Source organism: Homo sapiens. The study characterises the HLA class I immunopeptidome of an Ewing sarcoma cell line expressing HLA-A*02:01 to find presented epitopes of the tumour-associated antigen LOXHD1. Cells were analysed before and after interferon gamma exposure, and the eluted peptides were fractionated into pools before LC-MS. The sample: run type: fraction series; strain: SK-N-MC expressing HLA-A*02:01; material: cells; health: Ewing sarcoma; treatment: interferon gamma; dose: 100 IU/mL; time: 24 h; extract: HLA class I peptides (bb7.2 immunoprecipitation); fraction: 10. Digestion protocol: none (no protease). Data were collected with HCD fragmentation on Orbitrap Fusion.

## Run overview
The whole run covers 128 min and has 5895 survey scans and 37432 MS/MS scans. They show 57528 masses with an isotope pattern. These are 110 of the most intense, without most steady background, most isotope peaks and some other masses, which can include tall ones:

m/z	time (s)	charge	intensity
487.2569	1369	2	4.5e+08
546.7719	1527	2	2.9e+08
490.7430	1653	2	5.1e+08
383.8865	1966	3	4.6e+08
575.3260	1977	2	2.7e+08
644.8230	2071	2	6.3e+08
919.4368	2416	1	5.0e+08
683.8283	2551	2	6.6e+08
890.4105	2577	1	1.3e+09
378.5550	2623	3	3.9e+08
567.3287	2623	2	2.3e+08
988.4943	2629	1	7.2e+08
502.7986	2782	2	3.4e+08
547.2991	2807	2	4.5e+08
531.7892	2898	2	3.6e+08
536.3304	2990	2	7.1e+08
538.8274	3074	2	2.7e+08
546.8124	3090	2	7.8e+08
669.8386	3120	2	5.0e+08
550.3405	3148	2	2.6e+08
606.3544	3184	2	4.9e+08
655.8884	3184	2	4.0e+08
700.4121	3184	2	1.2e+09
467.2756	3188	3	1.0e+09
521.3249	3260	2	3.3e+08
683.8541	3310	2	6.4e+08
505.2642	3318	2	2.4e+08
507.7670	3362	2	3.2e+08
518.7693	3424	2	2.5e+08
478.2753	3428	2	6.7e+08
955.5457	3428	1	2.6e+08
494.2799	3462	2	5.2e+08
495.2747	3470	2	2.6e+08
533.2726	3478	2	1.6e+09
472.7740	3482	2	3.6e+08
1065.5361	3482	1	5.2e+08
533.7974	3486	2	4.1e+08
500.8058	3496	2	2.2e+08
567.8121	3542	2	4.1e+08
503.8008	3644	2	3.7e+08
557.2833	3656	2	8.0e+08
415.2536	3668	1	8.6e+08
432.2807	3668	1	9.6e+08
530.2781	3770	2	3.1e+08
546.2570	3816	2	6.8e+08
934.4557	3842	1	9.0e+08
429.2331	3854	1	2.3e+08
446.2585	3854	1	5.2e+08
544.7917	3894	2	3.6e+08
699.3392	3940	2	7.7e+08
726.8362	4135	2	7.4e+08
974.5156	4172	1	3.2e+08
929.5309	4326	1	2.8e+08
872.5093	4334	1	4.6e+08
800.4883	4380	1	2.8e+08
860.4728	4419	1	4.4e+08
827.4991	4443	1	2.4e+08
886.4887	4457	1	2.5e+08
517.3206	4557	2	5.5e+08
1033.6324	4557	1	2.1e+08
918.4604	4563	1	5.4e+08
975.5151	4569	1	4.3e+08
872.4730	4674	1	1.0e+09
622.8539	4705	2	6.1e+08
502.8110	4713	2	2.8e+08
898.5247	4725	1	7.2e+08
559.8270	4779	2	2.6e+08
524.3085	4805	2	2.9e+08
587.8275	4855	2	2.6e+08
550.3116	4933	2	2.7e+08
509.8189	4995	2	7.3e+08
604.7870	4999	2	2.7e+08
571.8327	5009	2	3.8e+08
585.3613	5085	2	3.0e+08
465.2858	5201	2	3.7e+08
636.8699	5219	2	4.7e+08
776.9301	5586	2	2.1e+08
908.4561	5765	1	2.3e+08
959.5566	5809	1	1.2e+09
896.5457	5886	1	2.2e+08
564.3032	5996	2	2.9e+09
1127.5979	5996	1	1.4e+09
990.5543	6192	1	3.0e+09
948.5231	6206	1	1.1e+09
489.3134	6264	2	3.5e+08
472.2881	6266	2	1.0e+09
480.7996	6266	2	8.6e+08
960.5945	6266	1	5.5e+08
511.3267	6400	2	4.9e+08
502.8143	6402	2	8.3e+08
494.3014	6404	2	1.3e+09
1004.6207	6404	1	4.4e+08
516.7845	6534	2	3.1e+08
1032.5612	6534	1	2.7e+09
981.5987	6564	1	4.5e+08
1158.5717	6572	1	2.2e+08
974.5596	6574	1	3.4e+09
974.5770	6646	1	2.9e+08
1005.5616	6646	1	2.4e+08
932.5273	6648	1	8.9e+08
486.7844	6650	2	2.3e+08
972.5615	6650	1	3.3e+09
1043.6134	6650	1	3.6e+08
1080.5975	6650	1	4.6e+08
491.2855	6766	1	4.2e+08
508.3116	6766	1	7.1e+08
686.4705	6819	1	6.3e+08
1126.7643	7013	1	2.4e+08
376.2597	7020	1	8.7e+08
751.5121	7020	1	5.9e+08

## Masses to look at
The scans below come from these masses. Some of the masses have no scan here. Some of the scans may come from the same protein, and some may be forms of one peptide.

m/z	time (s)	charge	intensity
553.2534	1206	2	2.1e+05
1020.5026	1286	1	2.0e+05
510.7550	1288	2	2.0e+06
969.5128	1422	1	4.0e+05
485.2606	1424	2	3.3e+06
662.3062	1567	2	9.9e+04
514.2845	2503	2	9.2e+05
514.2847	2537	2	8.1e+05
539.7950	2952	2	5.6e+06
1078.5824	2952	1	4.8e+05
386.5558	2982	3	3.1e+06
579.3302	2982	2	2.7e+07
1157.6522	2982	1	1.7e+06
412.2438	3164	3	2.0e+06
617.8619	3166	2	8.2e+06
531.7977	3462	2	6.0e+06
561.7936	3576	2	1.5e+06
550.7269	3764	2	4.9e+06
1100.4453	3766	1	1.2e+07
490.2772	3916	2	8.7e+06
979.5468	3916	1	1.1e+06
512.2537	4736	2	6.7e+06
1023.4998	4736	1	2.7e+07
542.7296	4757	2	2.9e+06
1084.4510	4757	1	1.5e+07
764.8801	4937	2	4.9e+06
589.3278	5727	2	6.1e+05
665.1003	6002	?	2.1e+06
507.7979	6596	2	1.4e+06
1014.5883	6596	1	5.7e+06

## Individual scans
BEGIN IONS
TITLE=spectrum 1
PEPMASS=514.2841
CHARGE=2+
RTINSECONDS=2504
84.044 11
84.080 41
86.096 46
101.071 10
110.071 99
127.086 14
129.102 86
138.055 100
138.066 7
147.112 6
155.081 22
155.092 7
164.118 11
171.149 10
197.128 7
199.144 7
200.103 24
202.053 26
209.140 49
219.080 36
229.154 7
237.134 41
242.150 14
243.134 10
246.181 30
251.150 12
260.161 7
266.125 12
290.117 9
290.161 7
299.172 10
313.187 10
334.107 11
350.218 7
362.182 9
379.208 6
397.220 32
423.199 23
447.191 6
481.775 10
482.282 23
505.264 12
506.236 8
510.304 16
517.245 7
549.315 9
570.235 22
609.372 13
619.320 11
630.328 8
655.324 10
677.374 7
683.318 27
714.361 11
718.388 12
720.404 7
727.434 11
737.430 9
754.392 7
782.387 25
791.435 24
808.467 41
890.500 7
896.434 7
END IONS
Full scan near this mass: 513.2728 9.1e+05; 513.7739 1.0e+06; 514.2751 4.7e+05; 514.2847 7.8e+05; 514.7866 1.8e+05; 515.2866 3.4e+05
What each peak is:
* 84.08 = Imm-K-NH3
* 86.10 = Imm-L/I
* 110.07 = Imm-H
* 209.14 = a2
* 229.15 = y2-NH3
* 237.13 = b2
* 246.18 = y2
* 290.16 = b3-H2O
* 334.11 = ADM[Oxidation] internal
* 423.20 = b4
* 447.19 = ADM[Oxidation]L internal
* 482.28 = precursor-CH4SO²⁺
* 506.24 = b5-CH4SO
* 570.24 = b5
* 619.32 = b6-CH4SO
* 655.32 = a6
* 683.32 = b6
* 718.39 = b7-CH4SO
* 727.43 = y7-CH4SO
* 754.39 = a7
* 782.39 = b7
* 791.44 = y7
* 890.50 = y8
Top hit: HVADM[Oxidation]LVKV
Reliability: secure, 99%
From: Caspase-2 (CASP2, P42575)
Further peaks fit a co-eluting peptide: AM[Oxidation]AQVLHQI [z=2] - b2 219.08, y2 260.16, b3 290.12, y3 397.22, y4 510.30, b5 517.25, y5 609.37, b6 630.33, y6 737.43, y7 808.47

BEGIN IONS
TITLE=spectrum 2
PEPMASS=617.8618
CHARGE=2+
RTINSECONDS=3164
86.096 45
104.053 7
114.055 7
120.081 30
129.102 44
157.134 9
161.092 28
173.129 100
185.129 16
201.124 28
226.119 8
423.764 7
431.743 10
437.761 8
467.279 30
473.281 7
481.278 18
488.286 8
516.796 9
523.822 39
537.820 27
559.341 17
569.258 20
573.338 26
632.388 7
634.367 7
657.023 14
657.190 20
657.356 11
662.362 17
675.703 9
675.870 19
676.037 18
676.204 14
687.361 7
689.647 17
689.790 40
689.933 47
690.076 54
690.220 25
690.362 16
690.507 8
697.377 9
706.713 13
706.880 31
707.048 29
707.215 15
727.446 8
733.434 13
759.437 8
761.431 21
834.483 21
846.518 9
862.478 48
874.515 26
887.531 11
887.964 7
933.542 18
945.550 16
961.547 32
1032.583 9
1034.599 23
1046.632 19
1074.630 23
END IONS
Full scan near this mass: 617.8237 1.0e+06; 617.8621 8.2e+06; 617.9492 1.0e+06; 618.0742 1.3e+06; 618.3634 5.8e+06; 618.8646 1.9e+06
What each peak is:
* 86.10 = Imm-L/I
* 120.08 = Imm-F
* 161.09 = y2
* 173.13 = a2
* 201.12 = b2
* 431.74 = b7²⁺
* 481.28 = b8²⁺
* 537.82 = b9²⁺
* 573.34 = b10²⁺
* 632.39 = b5
* 733.43 = b6
* 759.44 = y7
* 834.48 = a7
* 862.48 = b7
* 887.53 = y8
* 961.55 = b8
* 1034.60 = y9
* 1046.63 = a9
* 1074.63 = b9
Top hit: SLFKRTEVLAA
Reliability: secure, 99%
From: Syndecan-2 (SDC2, P34741)

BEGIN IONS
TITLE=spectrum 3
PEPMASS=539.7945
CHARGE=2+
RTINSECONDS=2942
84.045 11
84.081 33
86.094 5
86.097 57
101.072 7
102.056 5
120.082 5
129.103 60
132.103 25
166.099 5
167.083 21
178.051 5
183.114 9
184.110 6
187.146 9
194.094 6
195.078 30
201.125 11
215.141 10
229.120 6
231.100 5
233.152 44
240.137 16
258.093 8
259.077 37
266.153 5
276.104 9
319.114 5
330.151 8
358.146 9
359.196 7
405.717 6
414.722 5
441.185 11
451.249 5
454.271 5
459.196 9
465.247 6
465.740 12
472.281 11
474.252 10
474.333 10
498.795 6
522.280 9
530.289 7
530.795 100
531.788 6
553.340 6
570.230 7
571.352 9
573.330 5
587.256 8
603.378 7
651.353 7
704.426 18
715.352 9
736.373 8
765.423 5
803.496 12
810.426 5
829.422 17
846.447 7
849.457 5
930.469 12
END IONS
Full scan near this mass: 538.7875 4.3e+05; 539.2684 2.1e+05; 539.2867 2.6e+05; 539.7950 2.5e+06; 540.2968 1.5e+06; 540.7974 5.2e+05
What each peak is:
* 84.05 = Imm-E-H2O
* 84.08 = Imm-K-NH3
* 86.10 = Imm-L/I
* 101.07 = a1
* 102.06 = Imm-E
* 132.10 = y1
* 183.11 = VT-H2O internal
* 201.13 = VT internal
* 215.14 = y2-H2O
* 231.10 = TE internal
* 233.15 = y2
* 258.09 = b2-H2O
* 259.08 = b2-NH3
* 276.10 = b2
* 358.15 = b3-NH3
* 359.20 = TEK internal
* 414.72 = b7-H2O²⁺
* 459.20 = b4-NH3
* 465.25 = b8-H2O²⁺
* 465.74 = b8-NH3²⁺
* 472.28 = TEKI internal
* 474.25 = b8²⁺
* 474.33 = y4
* 530.80 = precursor-H2O²⁺
* 587.26 = b5-H2O
* 603.38 = y5
* 704.43 = y6
* 715.35 = b6-H2O
* 803.50 = y7
* 829.42 = b7-NH3
* 846.45 = b7
* 930.47 = b8-NH3
Top hit: QM[Oxidation]VTEKITL
Reliability: secure, 99%
From: Doublecortin domain-containing protein 2 (DCDC2, Q9UHG0)

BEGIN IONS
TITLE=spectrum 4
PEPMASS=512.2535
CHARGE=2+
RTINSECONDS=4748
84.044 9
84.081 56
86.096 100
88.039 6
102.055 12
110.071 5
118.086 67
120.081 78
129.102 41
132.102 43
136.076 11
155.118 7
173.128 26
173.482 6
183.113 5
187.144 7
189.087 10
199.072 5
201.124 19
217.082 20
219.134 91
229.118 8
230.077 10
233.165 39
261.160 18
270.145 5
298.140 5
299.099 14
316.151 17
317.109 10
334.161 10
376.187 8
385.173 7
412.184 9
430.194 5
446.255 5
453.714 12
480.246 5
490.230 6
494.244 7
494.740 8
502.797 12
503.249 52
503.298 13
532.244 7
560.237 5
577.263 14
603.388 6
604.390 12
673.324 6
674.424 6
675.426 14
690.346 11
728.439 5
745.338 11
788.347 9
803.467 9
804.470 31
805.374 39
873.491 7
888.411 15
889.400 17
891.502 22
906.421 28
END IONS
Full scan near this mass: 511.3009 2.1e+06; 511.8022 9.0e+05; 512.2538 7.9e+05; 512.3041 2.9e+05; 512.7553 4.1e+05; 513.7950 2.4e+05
What each peak is:
* 86.10 = Imm-L/I
* 88.04 = Imm-D
* 118.09 = y1
* 120.08 = Imm-F
* 189.09 = DT-CO internal
* 199.07 = DT-H2O internal
* 201.12 = y2-H2O
* 217.08 = DT internal
* 219.13 = y2
* 229.12 = LD internal
* 230.08 = DN internal
* 233.17 = a2
* 261.16 = b2
* 299.10 = DNS-H2O internal
* 316.15 = y3-H2O
* 317.11 = DNS internal
* 334.16 = y3
* 376.19 = b3
* 430.19 = LDNS internal
* 490.23 = b4
* 503.25 = precursor-H2O²⁺
* 560.24 = b5-NH3
* 577.26 = b5
* 673.32 = b6-NH3
* 690.35 = b6
* 745.34 = y7-H2O
* 788.35 = b7-NH3
* 805.37 = b7
* 888.41 = b8-H2O
* 889.40 = b8-NH3
* 906.42 = b8
Top hit: FLDNSLDTV
Reliability: secure, 99%
From: Spartin (SPART, Q8N0X7)

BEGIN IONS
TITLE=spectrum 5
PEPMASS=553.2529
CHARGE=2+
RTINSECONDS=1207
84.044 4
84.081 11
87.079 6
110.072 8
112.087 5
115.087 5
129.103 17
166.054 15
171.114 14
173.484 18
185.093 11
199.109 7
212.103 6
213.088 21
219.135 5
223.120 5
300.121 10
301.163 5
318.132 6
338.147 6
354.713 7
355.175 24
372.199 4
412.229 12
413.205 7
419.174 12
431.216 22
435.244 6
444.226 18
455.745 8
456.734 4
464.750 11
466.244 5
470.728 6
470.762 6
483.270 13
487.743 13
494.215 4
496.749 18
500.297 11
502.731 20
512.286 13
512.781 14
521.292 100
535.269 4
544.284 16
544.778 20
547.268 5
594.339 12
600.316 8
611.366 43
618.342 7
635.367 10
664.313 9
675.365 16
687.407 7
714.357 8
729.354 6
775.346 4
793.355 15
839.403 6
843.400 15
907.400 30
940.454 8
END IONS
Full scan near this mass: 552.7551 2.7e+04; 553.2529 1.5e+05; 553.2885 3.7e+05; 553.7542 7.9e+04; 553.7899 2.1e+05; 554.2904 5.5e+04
What each peak is:
* 84.04 = Imm-E-H2O
* 112.09 = Imm-R-NH3
* 166.05 = y1
* 171.11 = a2
* 199.11 = b2
* 470.73 = b8²⁺
* 494.22 = y8-NH3²⁺
* 502.73 = y8²⁺
* 535.27 = y4
* 600.32 = y5-CH4SO
* 664.31 = y5
* 729.35 = y6-CH4SO
* 775.35 = y6-H2O
* 793.36 = y6
* 843.40 = y7-CH4SO
* 907.40 = y7
* 940.45 = b8
Top hit: TPNEERNVM[Oxidation]
Reliability: probable, 95%
From: Coatomer subunit beta' (COPB2, P35606)

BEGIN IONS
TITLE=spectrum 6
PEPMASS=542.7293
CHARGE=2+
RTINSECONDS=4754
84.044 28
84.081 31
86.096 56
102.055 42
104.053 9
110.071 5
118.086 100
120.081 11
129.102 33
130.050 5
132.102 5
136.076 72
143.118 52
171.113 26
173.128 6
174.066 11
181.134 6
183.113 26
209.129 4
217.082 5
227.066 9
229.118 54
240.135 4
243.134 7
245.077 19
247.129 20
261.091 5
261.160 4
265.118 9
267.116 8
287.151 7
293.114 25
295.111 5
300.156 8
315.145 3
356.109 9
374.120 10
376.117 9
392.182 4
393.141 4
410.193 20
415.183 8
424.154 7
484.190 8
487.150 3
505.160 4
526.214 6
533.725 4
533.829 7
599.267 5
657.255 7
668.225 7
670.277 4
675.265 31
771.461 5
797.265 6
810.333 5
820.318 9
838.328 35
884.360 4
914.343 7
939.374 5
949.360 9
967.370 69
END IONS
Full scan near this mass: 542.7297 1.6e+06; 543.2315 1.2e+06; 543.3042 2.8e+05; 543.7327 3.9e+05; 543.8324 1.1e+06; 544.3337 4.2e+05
What each peak is:
* 84.04 = Imm-E-H2O
* 86.10 = Imm-L/I
* 102.06 = Imm-E
* 104.05 = Imm-M
* 118.09 = y1
* 136.08 = Imm-Y
* 143.12 = a2
* 171.11 = b2
* 217.08 = ED-CO internal
* 227.07 = ED-H2O internal
* 229.12 = y2-H2O
* 243.13 = LE internal
* 245.08 = ED internal
* 247.13 = y2
* 261.09 = EM internal
* 265.12 = YE-CO internal
* 267.12 = MY-CO internal
* 293.11 = YE internal
* 295.11 = MY internal
* 300.16 = b3
* 356.11 = EDE-H2O internal
* 374.12 = EDE internal
* 376.12 = DEM internal
* 392.18 = y3-H2O
* 410.19 = y3
* 415.18 = b4
* 424.15 = EMY internal
* 505.16 = EDEM internal
* 526.21 = b5-H2O
* 533.73 = precursor-H2O²⁺
* 657.26 = b6-H2O
* 670.28 = y5
* 675.27 = b6
* 810.33 = a7
* 820.32 = b7-H2O
* 838.33 = b7
* 914.34 = y7
* 939.37 = a8
* 949.36 = b8-H2O
* 967.37 = b8
Top hit: GLEDEMYEV
Reliability: secure, 99%
From: Integrator complex subunit 4 (INTS4, Q96HW7)

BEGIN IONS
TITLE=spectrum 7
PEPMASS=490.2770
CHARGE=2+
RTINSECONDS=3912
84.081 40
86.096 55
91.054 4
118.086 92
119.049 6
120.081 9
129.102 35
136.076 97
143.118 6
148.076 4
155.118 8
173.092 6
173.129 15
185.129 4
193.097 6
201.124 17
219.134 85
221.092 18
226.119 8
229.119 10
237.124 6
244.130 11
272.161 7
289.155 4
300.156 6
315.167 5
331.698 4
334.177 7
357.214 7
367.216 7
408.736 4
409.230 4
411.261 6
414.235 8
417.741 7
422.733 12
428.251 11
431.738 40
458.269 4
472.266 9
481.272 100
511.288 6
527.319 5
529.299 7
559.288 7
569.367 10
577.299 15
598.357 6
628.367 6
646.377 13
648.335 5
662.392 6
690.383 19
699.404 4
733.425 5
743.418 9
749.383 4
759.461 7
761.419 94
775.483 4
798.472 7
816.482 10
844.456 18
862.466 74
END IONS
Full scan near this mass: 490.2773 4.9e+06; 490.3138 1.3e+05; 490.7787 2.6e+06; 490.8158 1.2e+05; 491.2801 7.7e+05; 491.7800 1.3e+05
What each peak is:
* 84.08 = Imm-K-NH3
* 86.10 = Imm-L/I
* 118.09 = y1
* 136.08 = Imm-Y
* 173.09 = AT internal
* 185.13 = LA internal
* 193.10 = a2
* 201.12 = y2-H2O
* 219.13 = y2
* 221.09 = b2
* 229.12 = DL internal
* 244.13 = KD internal
* 272.16 = y3-H2O
* 289.16 = b5²⁺
* 300.16 = DLA internal
* 334.18 = b3
* 357.21 = IKD internal
* 414.24 = GIKD internal
* 422.73 = b8-H2O²⁺
* 428.25 = KDLA internal
* 431.74 = b8²⁺
* 481.27 = precursor-H2O²⁺
* 559.29 = b5-H2O
* 577.30 = b5
* 628.37 = y6-H2O
* 646.38 = y6
* 662.39 = a6
* 690.38 = b6
* 733.43 = a7
* 759.46 = y7
* 761.42 = b7
* 798.47 = y8-H2O
* 816.48 = y8
* 844.46 = b8-H2O
* 862.47 = b8
Top hit: YGIKDLATV
Reliability: secure, 99%
From: Translocating chain-associated membrane protein 1 (TRAM1, Q15629)

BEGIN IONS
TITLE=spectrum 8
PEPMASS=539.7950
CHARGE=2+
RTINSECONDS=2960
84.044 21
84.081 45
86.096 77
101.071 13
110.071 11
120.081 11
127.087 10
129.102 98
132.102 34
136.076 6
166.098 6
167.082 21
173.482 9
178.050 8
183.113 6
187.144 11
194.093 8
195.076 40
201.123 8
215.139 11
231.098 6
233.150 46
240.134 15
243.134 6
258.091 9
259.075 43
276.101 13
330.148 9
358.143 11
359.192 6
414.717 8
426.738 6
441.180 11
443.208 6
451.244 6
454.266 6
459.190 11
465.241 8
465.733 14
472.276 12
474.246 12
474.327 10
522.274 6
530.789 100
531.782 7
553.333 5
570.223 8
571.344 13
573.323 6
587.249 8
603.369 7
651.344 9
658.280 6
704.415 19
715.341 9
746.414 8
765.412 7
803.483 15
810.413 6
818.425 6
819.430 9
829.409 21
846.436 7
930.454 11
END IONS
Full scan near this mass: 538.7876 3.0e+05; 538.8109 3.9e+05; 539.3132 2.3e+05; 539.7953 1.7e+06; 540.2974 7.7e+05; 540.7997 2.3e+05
The same precursor as scan 3 and at about the same time. Recurring here: scan 3's b7, b8²⁺, y1, y2, y4, y5, y6 and y7.
What each peak is:
* 84.04 = Imm-E-H2O
* 84.08 = Imm-K-NH3
* 86.10 = Imm-L/I
* 101.07 = a1
* 132.10 = y1
* 183.11 = VT-H2O internal
* 201.12 = VT internal
* 215.14 = y2-H2O
* 231.10 = TE internal
* 233.15 = y2
* 258.09 = b2-H2O
* 259.08 = b2-NH3
* 276.10 = b2
* 358.14 = b3-NH3
* 359.19 = TEK internal
* 414.72 = b7-H2O²⁺
* 459.19 = b4-NH3
* 465.24 = b8-H2O²⁺
* 465.73 = b8-NH3²⁺
* 472.28 = TEKI internal
* 474.25 = b8²⁺
* 474.33 = y4
* 530.79 = precursor-H2O²⁺
* 587.25 = b5-H2O
* 603.37 = y5
* 704.42 = y6
* 715.34 = b6-H2O
* 803.48 = y7
* 829.41 = b7-NH3
* 846.44 = b7
* 930.45 = b8-NH3
Top hit: QM[Oxidation]VTEKITL
Reliability: secure, 99%
From: Doublecortin domain-containing protein 2 (DCDC2, Q9UHG0)

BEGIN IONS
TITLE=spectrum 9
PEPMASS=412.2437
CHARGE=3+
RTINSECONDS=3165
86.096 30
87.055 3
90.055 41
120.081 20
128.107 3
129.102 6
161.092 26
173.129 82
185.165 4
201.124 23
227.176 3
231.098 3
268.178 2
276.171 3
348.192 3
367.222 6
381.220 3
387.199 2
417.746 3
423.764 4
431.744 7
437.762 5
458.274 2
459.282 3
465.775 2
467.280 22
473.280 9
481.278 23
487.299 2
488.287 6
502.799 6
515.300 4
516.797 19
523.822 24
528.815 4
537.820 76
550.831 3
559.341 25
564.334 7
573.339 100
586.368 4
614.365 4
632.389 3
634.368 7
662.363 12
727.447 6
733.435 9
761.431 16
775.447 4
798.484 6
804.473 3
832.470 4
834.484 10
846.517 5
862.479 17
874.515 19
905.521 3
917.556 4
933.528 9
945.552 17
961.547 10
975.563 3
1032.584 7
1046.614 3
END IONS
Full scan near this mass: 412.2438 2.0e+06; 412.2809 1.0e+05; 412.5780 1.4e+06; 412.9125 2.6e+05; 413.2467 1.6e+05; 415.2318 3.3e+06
Same neutral mass as scan 2, in a different charge state and at about the same time. The peaks in common include that scan's b6, b7, b7²⁺, b8, b8²⁺, b9²⁺, b10²⁺ and y2.
What each peak is:
* 86.10 = Imm-L/I
* 90.06 = y1
* 120.08 = Imm-F
* 161.09 = y2
* 173.13 = a2
* 201.12 = b2
* 231.10 = TE internal
* 276.17 = FK internal
* 348.19 = b3
* 367.22 = b6²⁺
* 387.20 = RTE internal
* 431.74 = b7²⁺
* 458.27 = b4-H2O
* 481.28 = b8²⁺
* 528.82 = b9-H2O²⁺
* 537.82 = b9²⁺
* 564.33 = b10-H2O²⁺
* 573.34 = b10²⁺
* 632.39 = b5
* 733.44 = b6
* 834.48 = a7
* 862.48 = b7
* 961.55 = b8
Top hit: SLFKRTEVLAA
Reliability: secure, 99%
From: Syndecan-2 (SDC2, P34741)

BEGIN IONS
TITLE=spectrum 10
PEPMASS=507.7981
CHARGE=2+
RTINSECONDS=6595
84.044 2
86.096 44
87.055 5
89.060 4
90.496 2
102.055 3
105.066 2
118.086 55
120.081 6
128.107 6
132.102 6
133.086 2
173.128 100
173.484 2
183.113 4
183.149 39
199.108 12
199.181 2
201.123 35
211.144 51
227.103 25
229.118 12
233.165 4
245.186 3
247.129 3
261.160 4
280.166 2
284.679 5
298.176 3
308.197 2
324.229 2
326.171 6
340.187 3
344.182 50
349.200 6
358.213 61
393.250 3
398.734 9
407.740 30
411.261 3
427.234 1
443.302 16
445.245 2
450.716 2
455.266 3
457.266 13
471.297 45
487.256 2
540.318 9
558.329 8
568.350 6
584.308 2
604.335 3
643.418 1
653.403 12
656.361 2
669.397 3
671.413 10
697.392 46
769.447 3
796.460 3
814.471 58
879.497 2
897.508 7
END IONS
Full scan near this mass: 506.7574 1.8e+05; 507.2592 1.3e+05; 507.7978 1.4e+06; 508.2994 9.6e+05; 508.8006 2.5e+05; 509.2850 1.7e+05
What each peak is:
* 84.04 = Imm-E-H2O
* 86.10 = Imm-L/I
* 102.06 = Imm-E
* 118.09 = y1
* 120.08 = Imm-F
* 173.13 = a2
* 183.11 = b2-H2O
* 183.15 = IP-CO internal
* 199.11 = PE-CO internal
* 201.12 = b2
* 211.14 = IP internal
* 227.10 = PE internal
* 229.12 = y2-H2O
* 233.17 = IF-CO internal
* 247.13 = y2
* 261.16 = IF internal
* 280.17 = b3-H2O
* 298.18 = b3
* 324.23 = IPI internal
* 326.17 = y3-H2O
* 340.19 = LPE internal
* 344.18 = y3
* 358.21 = PIF internal
* 393.25 = b4-H2O
* 411.26 = b4
* 457.27 = y4
* 471.30 = IPIF internal
* 487.26 = FLPE internal
* 540.32 = b5-H2O
* 558.33 = b5
* 568.35 = PIFLP internal
* 604.34 = y5
* 643.42 = a6
* 653.40 = b6-H2O
* 671.41 = b6
* 697.39 = PIFLPE internal
* 796.46 = y7-H2O
* 814.47 = y7
* 879.50 = b8-H2O
* 897.51 = b8
Top hit: SIPIFLPEV
Reliability: secure, 99%
From: NADH dehydrogenase [ubiquinone] 1 alpha subcomplex subunit 10, mitochondrial (NDUFA10, O95299)

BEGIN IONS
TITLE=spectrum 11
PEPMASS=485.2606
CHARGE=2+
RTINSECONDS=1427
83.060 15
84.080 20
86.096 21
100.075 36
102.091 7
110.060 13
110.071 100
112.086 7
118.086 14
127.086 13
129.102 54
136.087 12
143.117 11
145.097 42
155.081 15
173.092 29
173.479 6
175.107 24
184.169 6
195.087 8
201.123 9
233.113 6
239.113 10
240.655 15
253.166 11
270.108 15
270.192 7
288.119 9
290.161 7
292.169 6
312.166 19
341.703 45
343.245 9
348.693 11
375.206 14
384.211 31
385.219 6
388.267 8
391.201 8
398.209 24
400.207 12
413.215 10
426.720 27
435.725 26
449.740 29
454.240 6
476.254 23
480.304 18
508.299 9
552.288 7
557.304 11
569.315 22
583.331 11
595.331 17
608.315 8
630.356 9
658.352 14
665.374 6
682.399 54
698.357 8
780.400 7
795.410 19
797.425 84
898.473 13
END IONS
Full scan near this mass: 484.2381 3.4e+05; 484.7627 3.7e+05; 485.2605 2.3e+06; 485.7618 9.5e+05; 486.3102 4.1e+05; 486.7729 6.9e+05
What each peak is:
* 86.10 = Imm-L/I
* 100.08 = y1-H2O
* 110.07 = Imm-H
* 112.09 = Imm-R-NH3
* 118.09 = y1
* 145.10 = a2
* 155.08 = b2-H2O
* 173.09 = b2
* 175.11 = y2
* 195.09 = HG internal
* 239.11 = TH internal
* 270.11 = b3-H2O
* 270.19 = IR internal
* 288.12 = b3
* 312.17 = y3
* 341.70 = y6²⁺
* 385.22 = DIR internal
* 398.21 = b7²⁺
* 413.22 = y4
* 426.72 = b8²⁺
* 449.74 = y8²⁺
* 476.25 = precursor-H2O²⁺
* 508.30 = IRTH internal
* 552.29 = y5-NH3
* 557.30 = b5
* 569.32 = y5
* 630.36 = a6
* 658.35 = b6
* 665.37 = y6-NH3
* 682.40 = y6
* 780.40 = y7-NH3
* 795.41 = b7
* 797.43 = y7
* 898.47 = y8
Top hit: ATDIRTHGV
Reliability: secure, 99%
From: Epithelial splicing regulatory protein 1 (ESRP1, Q6NXG1)

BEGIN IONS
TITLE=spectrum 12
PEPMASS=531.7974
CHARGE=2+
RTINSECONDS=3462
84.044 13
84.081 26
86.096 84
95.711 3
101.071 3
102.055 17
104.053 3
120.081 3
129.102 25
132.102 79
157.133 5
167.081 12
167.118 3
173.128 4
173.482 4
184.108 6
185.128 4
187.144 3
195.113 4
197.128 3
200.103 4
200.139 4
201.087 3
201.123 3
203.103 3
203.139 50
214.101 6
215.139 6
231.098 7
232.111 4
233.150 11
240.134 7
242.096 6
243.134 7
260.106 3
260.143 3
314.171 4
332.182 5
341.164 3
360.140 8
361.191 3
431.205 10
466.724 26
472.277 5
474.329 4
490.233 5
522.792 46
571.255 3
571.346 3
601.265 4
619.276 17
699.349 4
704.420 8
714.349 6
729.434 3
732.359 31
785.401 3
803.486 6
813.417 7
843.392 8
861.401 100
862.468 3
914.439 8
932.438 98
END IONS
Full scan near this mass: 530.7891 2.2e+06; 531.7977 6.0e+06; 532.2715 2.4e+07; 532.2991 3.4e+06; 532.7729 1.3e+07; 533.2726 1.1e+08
Against scan 3, this peptide measures about 15.99 Da lighter. Recurring here: that scan's y1, y2, y4, y6 and y7. Shifted by that mass: scan 3's b2 to 260.11.
What each peak is:
* 84.04 = Imm-E-H2O
* 84.08 = Imm-K-NH3
* 86.10 = Imm-L/I
* 101.07 = a1
* 102.06 = Imm-E
* 104.05 = Imm-M
* 132.10 = y1
* 215.14 = y2-H2O
* 232.11 = a2
* 233.15 = y2
* 242.10 = b2-H2O
* 260.11 = b2
* 341.16 = b3-H2O
* 472.28 = TEKI internal
* 474.33 = y4
* 522.79 = precursor-H2O²⁺
* 571.26 = b5-H2O
* 699.35 = b6-H2O
* 704.42 = y6
* 803.49 = y7
* 813.42 = b7-NH3
Top hit: QMVTEKITL
Reliability: secure, 98%
From: Doublecortin domain-containing protein 2 (DCDC2, Q9UHG0)
Further peaks fit a co-eluting peptide: KMTEELEAL [z=2] - y2 203.14, b2 260.14, y3 332.18, b3 361.19, b4 490.23, b5 619.28, b6 732.36, b7 861.40, b8 932.44

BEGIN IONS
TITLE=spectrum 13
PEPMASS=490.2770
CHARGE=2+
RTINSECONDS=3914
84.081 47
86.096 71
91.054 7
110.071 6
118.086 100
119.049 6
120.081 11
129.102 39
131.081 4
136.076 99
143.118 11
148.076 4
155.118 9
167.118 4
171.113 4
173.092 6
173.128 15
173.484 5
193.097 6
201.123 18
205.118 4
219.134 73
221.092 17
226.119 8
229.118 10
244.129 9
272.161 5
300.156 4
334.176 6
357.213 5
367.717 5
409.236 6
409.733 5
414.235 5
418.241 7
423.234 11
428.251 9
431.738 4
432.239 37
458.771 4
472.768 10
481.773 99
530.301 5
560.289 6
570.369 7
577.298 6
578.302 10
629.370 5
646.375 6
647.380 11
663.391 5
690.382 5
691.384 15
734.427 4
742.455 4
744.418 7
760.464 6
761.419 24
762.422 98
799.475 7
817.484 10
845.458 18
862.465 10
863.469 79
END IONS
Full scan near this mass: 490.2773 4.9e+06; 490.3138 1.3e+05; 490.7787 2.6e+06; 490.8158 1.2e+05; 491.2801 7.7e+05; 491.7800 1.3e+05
Same precursor as scan 7 and at about the same time. Recurring here: that scan's b5, b6, b7, b8, b8²⁺, y1, y2 and y6.
What each peak is:
* 84.08 = Imm-K-NH3
* 86.10 = Imm-L/I
* 118.09 = y1
* 136.08 = Imm-Y
* 193.10 = a2
* 201.12 = y2-H2O
* 219.13 = y2
* 221.09 = b2
* 272.16 = y3-H2O
* 300.16 = DLA internal
* 334.18 = b3
* 357.21 = IKD internal
* 414.24 = GIKD internal
* 428.25 = KDLA internal
* 431.74 = b8²⁺
* 577.30 = b5
* 646.38 = y6
* 690.38 = b6
* 761.42 = b7
* 862.47 = b8
Top hit: YGIKDLATV
Reliability: secure, 99%
From: Translocating chain-associated membrane protein 1 (TRAM1, Q15629)

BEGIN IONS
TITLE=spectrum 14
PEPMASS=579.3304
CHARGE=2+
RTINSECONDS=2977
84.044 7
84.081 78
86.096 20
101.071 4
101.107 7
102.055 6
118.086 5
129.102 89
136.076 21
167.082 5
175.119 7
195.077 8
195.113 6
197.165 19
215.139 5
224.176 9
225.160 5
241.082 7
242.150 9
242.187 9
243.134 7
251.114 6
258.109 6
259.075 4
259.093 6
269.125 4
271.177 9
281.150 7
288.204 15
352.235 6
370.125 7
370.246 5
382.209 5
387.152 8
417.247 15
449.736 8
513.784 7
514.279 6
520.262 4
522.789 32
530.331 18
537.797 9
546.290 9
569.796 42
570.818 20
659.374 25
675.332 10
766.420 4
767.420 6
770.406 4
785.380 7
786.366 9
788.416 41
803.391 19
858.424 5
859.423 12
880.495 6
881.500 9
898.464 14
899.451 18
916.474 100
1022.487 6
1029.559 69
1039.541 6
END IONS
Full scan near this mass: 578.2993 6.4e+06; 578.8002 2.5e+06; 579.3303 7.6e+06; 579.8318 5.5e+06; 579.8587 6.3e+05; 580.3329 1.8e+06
What each peak is:
* 84.04 = Imm-E-H2O
* 84.08 = Imm-K-NH3
* 86.10 = Imm-L/I
* 101.07 = Imm-Q
* 101.11 = a1
* 102.06 = Imm-E
* 215.14 = EL-CO internal
* 224.18 = b2-H2O
* 225.16 = b2-NH3
* 241.08 = EE-H2O internal
* 242.15 = LQ internal
* 242.19 = b2
* 243.13 = EL internal
* 258.11 = QE internal
* 259.09 = EE internal
* 271.18 = y2-NH3
* 288.20 = y2
* 352.24 = b3-H2O
* 370.25 = b3
* 387.15 = QEE internal
* 417.25 = y3
* 449.74 = y7-H2O²⁺
* 513.78 = b8²⁺
* 530.33 = y4
* 570.82 = precursor-NH3²⁺
* 659.37 = y5
* 770.41 = y6-H2O
* 788.42 = y6
* 898.46 = y7-H2O
* 899.45 = y7-NH3
* 916.47 = y7
* 1029.56 = y8
Top hit: KLQEELERL
Reliability: secure, 99%
From: RING finger protein unkempt homolog (UNK, Q9C0B0)

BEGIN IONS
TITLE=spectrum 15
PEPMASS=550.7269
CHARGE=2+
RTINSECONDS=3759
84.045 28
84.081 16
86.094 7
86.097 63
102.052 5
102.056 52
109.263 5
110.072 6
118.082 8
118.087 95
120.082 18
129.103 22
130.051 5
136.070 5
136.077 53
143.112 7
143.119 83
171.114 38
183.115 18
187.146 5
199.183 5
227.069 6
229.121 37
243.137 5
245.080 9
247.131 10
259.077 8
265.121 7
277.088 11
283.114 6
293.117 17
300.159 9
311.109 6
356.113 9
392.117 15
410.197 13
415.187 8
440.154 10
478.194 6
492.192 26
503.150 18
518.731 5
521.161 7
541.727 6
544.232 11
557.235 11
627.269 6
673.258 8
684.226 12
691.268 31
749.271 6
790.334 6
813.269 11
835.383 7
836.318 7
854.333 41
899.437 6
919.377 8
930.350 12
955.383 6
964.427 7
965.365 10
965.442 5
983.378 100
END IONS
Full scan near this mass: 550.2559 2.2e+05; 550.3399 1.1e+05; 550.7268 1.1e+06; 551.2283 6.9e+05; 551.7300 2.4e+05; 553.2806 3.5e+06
Relative to scan 6, this peptide measures about 16.00 Da heavier. The peaks in common include that scan's b2, b3, b4, y1, y2 and y3. Shifted by that mass: scan 6's b6 to 691.27, b7 to 854.33, b8 to 983.38, y7 to 930.35.
What each peak is:
* 84.05 = Imm-E-H2O
* 86.10 = Imm-L/I
* 102.06 = Imm-E
* 118.09 = y1
* 136.08 = Imm-Y
* 143.12 = a2
* 171.11 = b2
* 227.07 = ED-H2O internal
* 229.12 = y2-H2O
* 243.14 = LE internal
* 245.08 = ED internal
* 247.13 = y2
* 259.08 = EM[Oxidation]-H2O internal
* 265.12 = YE-CO internal
* 277.09 = EM[Oxidation] internal
* 283.11 = M[Oxidation]Y-CO internal
* 293.12 = YE internal
* 300.16 = b3
* 311.11 = M[Oxidation]Y internal
* 392.12 = DEM[Oxidation] internal
* 410.20 = y3
* 415.19 = b4
* 440.15 = EM[Oxidation]Y internal
* 518.73 = precursor-CH4SO²⁺
* 521.16 = EDEM[Oxidation] internal
* 541.73 = precursor-H2O²⁺
* 544.23 = b5
* 557.24 = y4
* 627.27 = b6-CH4SO
* 673.26 = b6-H2O
* 691.27 = b6
* 790.33 = b7-CH4SO
* 836.32 = b7-H2O
* 854.33 = b7
* 919.38 = b8-CH4SO
* 930.35 = y7
* 955.38 = a8
* 965.37 = b8-H2O
* 983.38 = b8
Top hit: GLEDEM[Oxidation]YEV
Reliability: secure, 99%
From: Integrator complex subunit 4 (INTS4, Q96HW7)

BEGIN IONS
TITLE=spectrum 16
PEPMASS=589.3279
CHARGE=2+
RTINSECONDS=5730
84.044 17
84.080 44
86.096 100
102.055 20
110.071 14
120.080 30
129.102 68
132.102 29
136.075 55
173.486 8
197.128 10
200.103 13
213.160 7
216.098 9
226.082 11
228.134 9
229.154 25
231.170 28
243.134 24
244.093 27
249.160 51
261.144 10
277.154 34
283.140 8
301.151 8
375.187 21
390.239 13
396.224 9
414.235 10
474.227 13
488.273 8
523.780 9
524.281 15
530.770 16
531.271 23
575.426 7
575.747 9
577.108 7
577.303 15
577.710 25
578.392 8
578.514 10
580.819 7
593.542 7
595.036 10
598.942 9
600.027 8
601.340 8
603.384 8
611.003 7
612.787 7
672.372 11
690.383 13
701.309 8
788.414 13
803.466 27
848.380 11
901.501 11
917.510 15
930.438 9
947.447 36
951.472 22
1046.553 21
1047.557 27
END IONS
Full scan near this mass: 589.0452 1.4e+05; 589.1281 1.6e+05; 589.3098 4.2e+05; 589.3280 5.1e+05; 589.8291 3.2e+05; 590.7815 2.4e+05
What each peak is:
* 84.04 = Imm-E-H2O
* 86.10 = Imm-L/I
* 102.06 = Imm-E
* 132.10 = y1
* 136.08 = Imm-Y
* 228.13 = IGG internal
* 243.13 = y2-H2O
* 249.16 = a2
* 261.14 = y2
* 277.15 = b2
* 301.15 = GGSV internal
* 375.19 = y3
* 390.24 = b3
* 414.24 = SVIN internal
* 488.27 = y4
* 580.82 = precursor-NH3²⁺
* 672.37 = b7-H2O
* 690.38 = b7
* 788.41 = y8
* 803.47 = b8
* 901.50 = y9
* 917.51 = b9
* 1046.55 = b10
* 1047.56 = b10 iso1
Top hit: YIIGGSVINEL
Reliability: secure, 99%
From: Derlin-1 (DERL1, Q9BUN8)

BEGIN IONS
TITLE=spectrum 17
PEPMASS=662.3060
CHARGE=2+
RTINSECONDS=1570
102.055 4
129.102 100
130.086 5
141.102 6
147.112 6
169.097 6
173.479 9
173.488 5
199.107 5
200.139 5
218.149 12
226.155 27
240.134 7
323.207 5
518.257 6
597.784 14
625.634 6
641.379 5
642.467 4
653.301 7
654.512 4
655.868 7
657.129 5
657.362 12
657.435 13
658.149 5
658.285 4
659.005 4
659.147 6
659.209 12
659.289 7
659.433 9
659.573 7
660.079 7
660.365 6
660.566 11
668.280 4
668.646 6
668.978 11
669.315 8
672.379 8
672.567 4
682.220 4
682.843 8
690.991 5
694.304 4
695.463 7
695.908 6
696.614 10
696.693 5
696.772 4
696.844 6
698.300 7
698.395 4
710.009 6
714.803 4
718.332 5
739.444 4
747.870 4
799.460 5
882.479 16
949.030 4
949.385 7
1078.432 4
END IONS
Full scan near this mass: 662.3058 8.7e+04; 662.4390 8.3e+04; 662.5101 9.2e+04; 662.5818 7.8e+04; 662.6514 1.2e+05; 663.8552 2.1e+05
What each peak is: no assignments
Top hit: no confident match

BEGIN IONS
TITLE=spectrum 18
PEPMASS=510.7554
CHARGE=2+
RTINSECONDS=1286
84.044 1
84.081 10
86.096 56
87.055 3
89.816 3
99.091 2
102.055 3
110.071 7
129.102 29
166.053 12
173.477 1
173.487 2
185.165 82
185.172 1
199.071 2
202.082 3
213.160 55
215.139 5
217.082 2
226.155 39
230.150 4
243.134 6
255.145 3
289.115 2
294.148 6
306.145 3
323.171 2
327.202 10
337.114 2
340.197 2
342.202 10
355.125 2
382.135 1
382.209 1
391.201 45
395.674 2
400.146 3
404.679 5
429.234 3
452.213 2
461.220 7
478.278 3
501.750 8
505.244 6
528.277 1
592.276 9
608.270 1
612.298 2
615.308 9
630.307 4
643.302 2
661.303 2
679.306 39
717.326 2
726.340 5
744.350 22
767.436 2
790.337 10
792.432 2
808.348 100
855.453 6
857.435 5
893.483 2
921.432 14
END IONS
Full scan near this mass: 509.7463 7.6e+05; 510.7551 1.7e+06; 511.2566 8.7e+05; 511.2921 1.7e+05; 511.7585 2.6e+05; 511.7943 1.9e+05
What each peak is:
* 84.04 = Imm-E-H2O
* 84.08 = Imm-K-NH3
* 86.10 = Imm-L/I
* 87.06 = Imm-N
* 102.06 = Imm-E
* 166.05 = y1
* 185.17 = a2
* 199.07 = ES-H2O internal
* 202.08 = SN internal
* 213.16 = b2
* 215.14 = LE-CO internal
* 217.08 = ES internal
* 226.16 = PK internal
* 230.15 = y2-CH4SO
* 243.13 = LE internal
* 289.12 = SSN internal
* 294.15 = y2
* 327.20 = y3-CH4SO
* 340.20 = NPK internal
* 342.20 = b3
* 391.20 = y3
* 395.67 = y7-H2O²⁺
* 404.68 = y7²⁺
* 429.23 = b4
* 452.21 = y8-H2O²⁺
* 461.22 = y8²⁺
* 501.75 = precursor-H2O²⁺
* 505.24 = y4
* 528.28 = y5-CH4SO
* 592.28 = y5
* 612.30 = b6-H2O
* 615.31 = y6-CH4SO
* 630.31 = b6
* 661.30 = y6-H2O
* 679.31 = y6
* 744.35 = y7-CH4SO
* 790.34 = y7-H2O
* 808.35 = y7
* 855.45 = b8
* 857.44 = y8-CH4SO
* 921.43 = y8
Top hit: VLESSNPKM[Oxidation]
Reliability: secure, 99%
From: Kinase suppressor of Ras 1 (KSR1, Q8IVT5)

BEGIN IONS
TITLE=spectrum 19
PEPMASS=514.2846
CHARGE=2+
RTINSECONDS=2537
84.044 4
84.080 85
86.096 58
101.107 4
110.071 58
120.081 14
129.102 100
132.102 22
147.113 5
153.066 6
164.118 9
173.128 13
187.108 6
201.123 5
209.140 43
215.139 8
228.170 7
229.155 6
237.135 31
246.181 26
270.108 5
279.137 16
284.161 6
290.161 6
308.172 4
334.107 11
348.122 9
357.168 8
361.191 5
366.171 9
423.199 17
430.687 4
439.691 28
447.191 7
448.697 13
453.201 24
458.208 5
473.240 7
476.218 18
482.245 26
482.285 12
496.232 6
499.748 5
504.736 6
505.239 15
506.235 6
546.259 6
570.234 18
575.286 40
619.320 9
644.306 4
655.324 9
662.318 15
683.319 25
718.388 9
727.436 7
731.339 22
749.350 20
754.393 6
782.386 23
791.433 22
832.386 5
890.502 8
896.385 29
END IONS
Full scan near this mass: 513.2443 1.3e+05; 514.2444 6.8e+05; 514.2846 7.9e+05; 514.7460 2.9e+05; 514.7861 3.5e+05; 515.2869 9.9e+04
Same precursor as scan 1. Recurring here: that scan's b2, b4, b5, b6, b7, y2, y7 and y8.
What each peak is:
* 84.08 = Imm-K-NH3
* 86.10 = Imm-L/I
* 101.11 = Imm-K
* 110.07 = Imm-H
* 209.14 = a2
* 228.17 = y2-H2O
* 229.16 = y2-NH3
* 237.14 = b2
* 246.18 = y2
* 290.16 = b3-H2O
* 308.17 = b3
* 334.11 = ADM[Oxidation] internal
* 423.20 = b4
* 447.19 = ADM[Oxidation]L internal
* 482.29 = precursor-CH4SO²⁺
* 506.24 = b5-CH4SO
* 570.23 = b5
* 619.32 = b6-CH4SO
* 655.32 = a6
* 683.32 = b6
* 718.39 = b7-CH4SO
* 727.44 = y7-CH4SO
* 754.39 = a7
* 782.39 = b7
* 791.43 = y7
* 890.50 = y8
Top hit: HVADM[Oxidation]LVKV
Reliability: secure, 99%
From: Caspase-2 (CASP2, P42575)

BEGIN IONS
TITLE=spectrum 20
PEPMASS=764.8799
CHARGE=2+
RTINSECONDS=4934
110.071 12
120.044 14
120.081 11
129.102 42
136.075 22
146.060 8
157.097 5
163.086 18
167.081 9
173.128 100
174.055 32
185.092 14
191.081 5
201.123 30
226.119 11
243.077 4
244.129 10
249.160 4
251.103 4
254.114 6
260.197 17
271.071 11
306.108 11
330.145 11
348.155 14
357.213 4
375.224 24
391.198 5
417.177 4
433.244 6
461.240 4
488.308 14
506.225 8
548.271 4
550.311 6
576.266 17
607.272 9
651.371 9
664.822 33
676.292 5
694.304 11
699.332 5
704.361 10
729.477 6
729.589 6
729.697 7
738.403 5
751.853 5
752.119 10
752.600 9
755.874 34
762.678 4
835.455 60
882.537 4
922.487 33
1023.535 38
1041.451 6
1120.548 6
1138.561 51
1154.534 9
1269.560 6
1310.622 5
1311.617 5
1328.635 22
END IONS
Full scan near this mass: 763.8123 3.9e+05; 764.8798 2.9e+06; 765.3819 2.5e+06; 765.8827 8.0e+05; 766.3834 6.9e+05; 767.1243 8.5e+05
What each peak is: no assignments
Top hit: no peptide assigned

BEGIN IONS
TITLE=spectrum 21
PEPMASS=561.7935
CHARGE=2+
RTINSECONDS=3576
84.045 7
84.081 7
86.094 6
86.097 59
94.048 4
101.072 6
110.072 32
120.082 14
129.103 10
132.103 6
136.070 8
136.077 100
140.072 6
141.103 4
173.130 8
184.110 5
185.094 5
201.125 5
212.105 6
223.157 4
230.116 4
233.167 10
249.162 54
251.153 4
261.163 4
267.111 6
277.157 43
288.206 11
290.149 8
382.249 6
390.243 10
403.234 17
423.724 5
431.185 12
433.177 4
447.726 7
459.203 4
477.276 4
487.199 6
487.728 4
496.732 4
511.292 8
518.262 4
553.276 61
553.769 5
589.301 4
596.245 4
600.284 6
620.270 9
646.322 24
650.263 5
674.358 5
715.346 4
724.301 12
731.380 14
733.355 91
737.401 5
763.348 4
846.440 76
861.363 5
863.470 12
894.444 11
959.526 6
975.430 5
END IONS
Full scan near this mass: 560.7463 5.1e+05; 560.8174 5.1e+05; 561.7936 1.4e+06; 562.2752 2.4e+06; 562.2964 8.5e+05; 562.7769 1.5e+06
What each peak is:
* 86.10 = Imm-L/I
* 132.10 = y1
* 136.08 = Imm-Y
* 173.13 = IS-CO internal
* 201.13 = IS internal
* 249.16 = a2
* 277.16 = b2
* 288.21 = y2
* 390.24 = b3
* 403.23 = y3
* 423.72 = y8²⁺
* 477.28 = b4
* 518.26 = y4
* 589.30 = y5
* 646.32 = y6
* 715.35 = y7-H2O
* 733.36 = y7
* 846.44 = y8
* 959.53 = y9
Top hit: YLISGADDRL
Reliability: secure, 99%
From: Coatomer subunit beta' (COPB2, P35606)
Further peaks fit a co-eluting peptide: QTYGYEHIL [z=2] - b2 230.12, y3 382.25, y4 511.29, y5 674.36, y6 731.38, y7 894.44

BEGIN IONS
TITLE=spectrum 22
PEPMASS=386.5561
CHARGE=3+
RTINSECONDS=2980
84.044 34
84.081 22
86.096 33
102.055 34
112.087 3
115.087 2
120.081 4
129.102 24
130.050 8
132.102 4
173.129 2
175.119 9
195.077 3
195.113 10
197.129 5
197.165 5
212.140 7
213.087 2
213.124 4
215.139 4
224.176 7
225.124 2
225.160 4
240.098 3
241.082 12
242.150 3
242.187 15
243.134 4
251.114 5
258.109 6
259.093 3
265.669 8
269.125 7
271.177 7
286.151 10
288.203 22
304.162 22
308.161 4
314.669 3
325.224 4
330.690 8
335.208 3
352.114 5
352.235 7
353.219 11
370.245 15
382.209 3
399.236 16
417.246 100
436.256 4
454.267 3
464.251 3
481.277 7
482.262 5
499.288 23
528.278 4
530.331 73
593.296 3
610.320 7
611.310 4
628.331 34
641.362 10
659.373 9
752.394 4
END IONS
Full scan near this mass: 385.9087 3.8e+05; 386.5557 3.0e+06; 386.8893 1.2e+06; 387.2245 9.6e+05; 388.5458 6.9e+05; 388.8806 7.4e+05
The same neutral mass as scan 14, in a different charge state and at about the same time. The peaks in common include that scan's b2, b3, y2, y3, y4 and y5.
What each peak is:
* 84.04 = Imm-E-H2O
* 84.08 = Imm-K-NH3
* 86.10 = Imm-L/I
* 102.06 = Imm-E
* 112.09 = Imm-R-NH3
* 132.10 = y1
* 215.14 = EL-CO internal
* 224.18 = b2-H2O
* 225.12 = EL-H2O internal
* 225.16 = b2-NH3
* 240.10 = QE-H2O internal
* 241.08 = EE-H2O internal
* 242.15 = LQ internal
* 242.19 = b2
* 243.13 = EL internal
* 258.11 = QE internal
* 259.09 = EE internal
* 265.67 = y4²⁺
* 271.18 = y2-NH3
* 286.15 = ER internal
* 288.20 = y2
* 314.67 = b5²⁺
* 352.24 = b3-H2O
* 353.22 = b3-NH3
* 370.25 = b3
* 399.24 = y3-H2O
* 417.25 = y3
* 481.28 = b4-H2O
* 482.26 = b4-NH3
* 499.29 = b4
* 528.28 = ELER internal
* 530.33 = y4
* 610.32 = b5-H2O
* 611.31 = b5-NH3
* 628.33 = b5
* 641.36 = y5-H2O
* 659.37 = y5
Top hit: KLQEELERL
Reliability: secure, 99%
From: RING finger protein unkempt homolog (UNK, Q9C0B0)

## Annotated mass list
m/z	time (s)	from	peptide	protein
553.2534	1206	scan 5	TPNEERNVM[Oxidation]	COPB2
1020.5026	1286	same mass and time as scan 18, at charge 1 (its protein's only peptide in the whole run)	VLESSNPKM[Oxidation]	KSR1 (rests on one peptide)
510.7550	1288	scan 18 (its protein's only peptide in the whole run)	VLESSNPKM[Oxidation]	KSR1 (rests on one peptide)
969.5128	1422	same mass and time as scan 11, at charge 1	ATDIRTHGV	ESRP1
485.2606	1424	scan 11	ATDIRTHGV	ESRP1
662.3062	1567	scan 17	no label	-
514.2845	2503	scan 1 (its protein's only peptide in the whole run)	HVADM[Oxidation]LVKV	CASP2 (rests on one peptide)
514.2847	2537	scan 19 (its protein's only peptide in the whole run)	HVADM[Oxidation]LVKV	CASP2 (rests on one peptide)
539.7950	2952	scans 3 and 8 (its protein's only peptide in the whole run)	QM[Oxidation]VTEKITL	DCDC2 (rests on one peptide)
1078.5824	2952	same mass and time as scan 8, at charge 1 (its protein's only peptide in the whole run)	QM[Oxidation]VTEKITL	DCDC2 (rests on one peptide)
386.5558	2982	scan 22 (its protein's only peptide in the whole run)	KLQEELERL	UNK (rests on one peptide)
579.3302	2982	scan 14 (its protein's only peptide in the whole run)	KLQEELERL	UNK (rests on one peptide)
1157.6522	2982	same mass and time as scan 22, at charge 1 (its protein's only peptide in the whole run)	KLQEELERL	UNK (rests on one peptide)
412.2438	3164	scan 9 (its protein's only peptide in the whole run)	SLFKRTEVLAA	SDC2 (rests on one peptide)
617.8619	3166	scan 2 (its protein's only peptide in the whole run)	SLFKRTEVLAA	SDC2 (rests on one peptide)
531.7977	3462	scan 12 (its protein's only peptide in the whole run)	QMVTEKITL	DCDC2 (rests on one peptide)
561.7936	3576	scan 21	YLISGADDRL	COPB2
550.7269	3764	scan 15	GLEDEM[Oxidation]YEV	INTS4
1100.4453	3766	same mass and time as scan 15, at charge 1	GLEDEM[Oxidation]YEV	INTS4
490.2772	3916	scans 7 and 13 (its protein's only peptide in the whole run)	YGIKDLATV	TRAM1 (rests on one peptide)
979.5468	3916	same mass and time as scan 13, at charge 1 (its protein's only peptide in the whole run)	YGIKDLATV	TRAM1 (rests on one peptide)
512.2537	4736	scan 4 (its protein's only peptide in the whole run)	FLDNSLDTV	SPART (rests on one peptide)
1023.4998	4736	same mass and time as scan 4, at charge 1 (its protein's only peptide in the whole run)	FLDNSLDTV	SPART (rests on one peptide)
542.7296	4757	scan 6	GLEDEMYEV	INTS4
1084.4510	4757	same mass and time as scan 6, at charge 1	GLEDEMYEV	INTS4
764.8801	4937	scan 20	no label	-
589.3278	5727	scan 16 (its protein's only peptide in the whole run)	YIIGGSVINEL	DERL1 (rests on one peptide)
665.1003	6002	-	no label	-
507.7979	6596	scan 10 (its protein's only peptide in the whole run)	SIPIFLPEV	NDUFA10 (rests on one peptide)
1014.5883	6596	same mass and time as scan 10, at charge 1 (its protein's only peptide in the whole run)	SIPIFLPEV	NDUFA10 (rests on one peptide)

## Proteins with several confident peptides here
- Scans 5 and 21: 2 peptides of Coatomer subunit beta' (COPB2, P35606). These scans cover residues 201-210 and 828-836 of its 906 residues.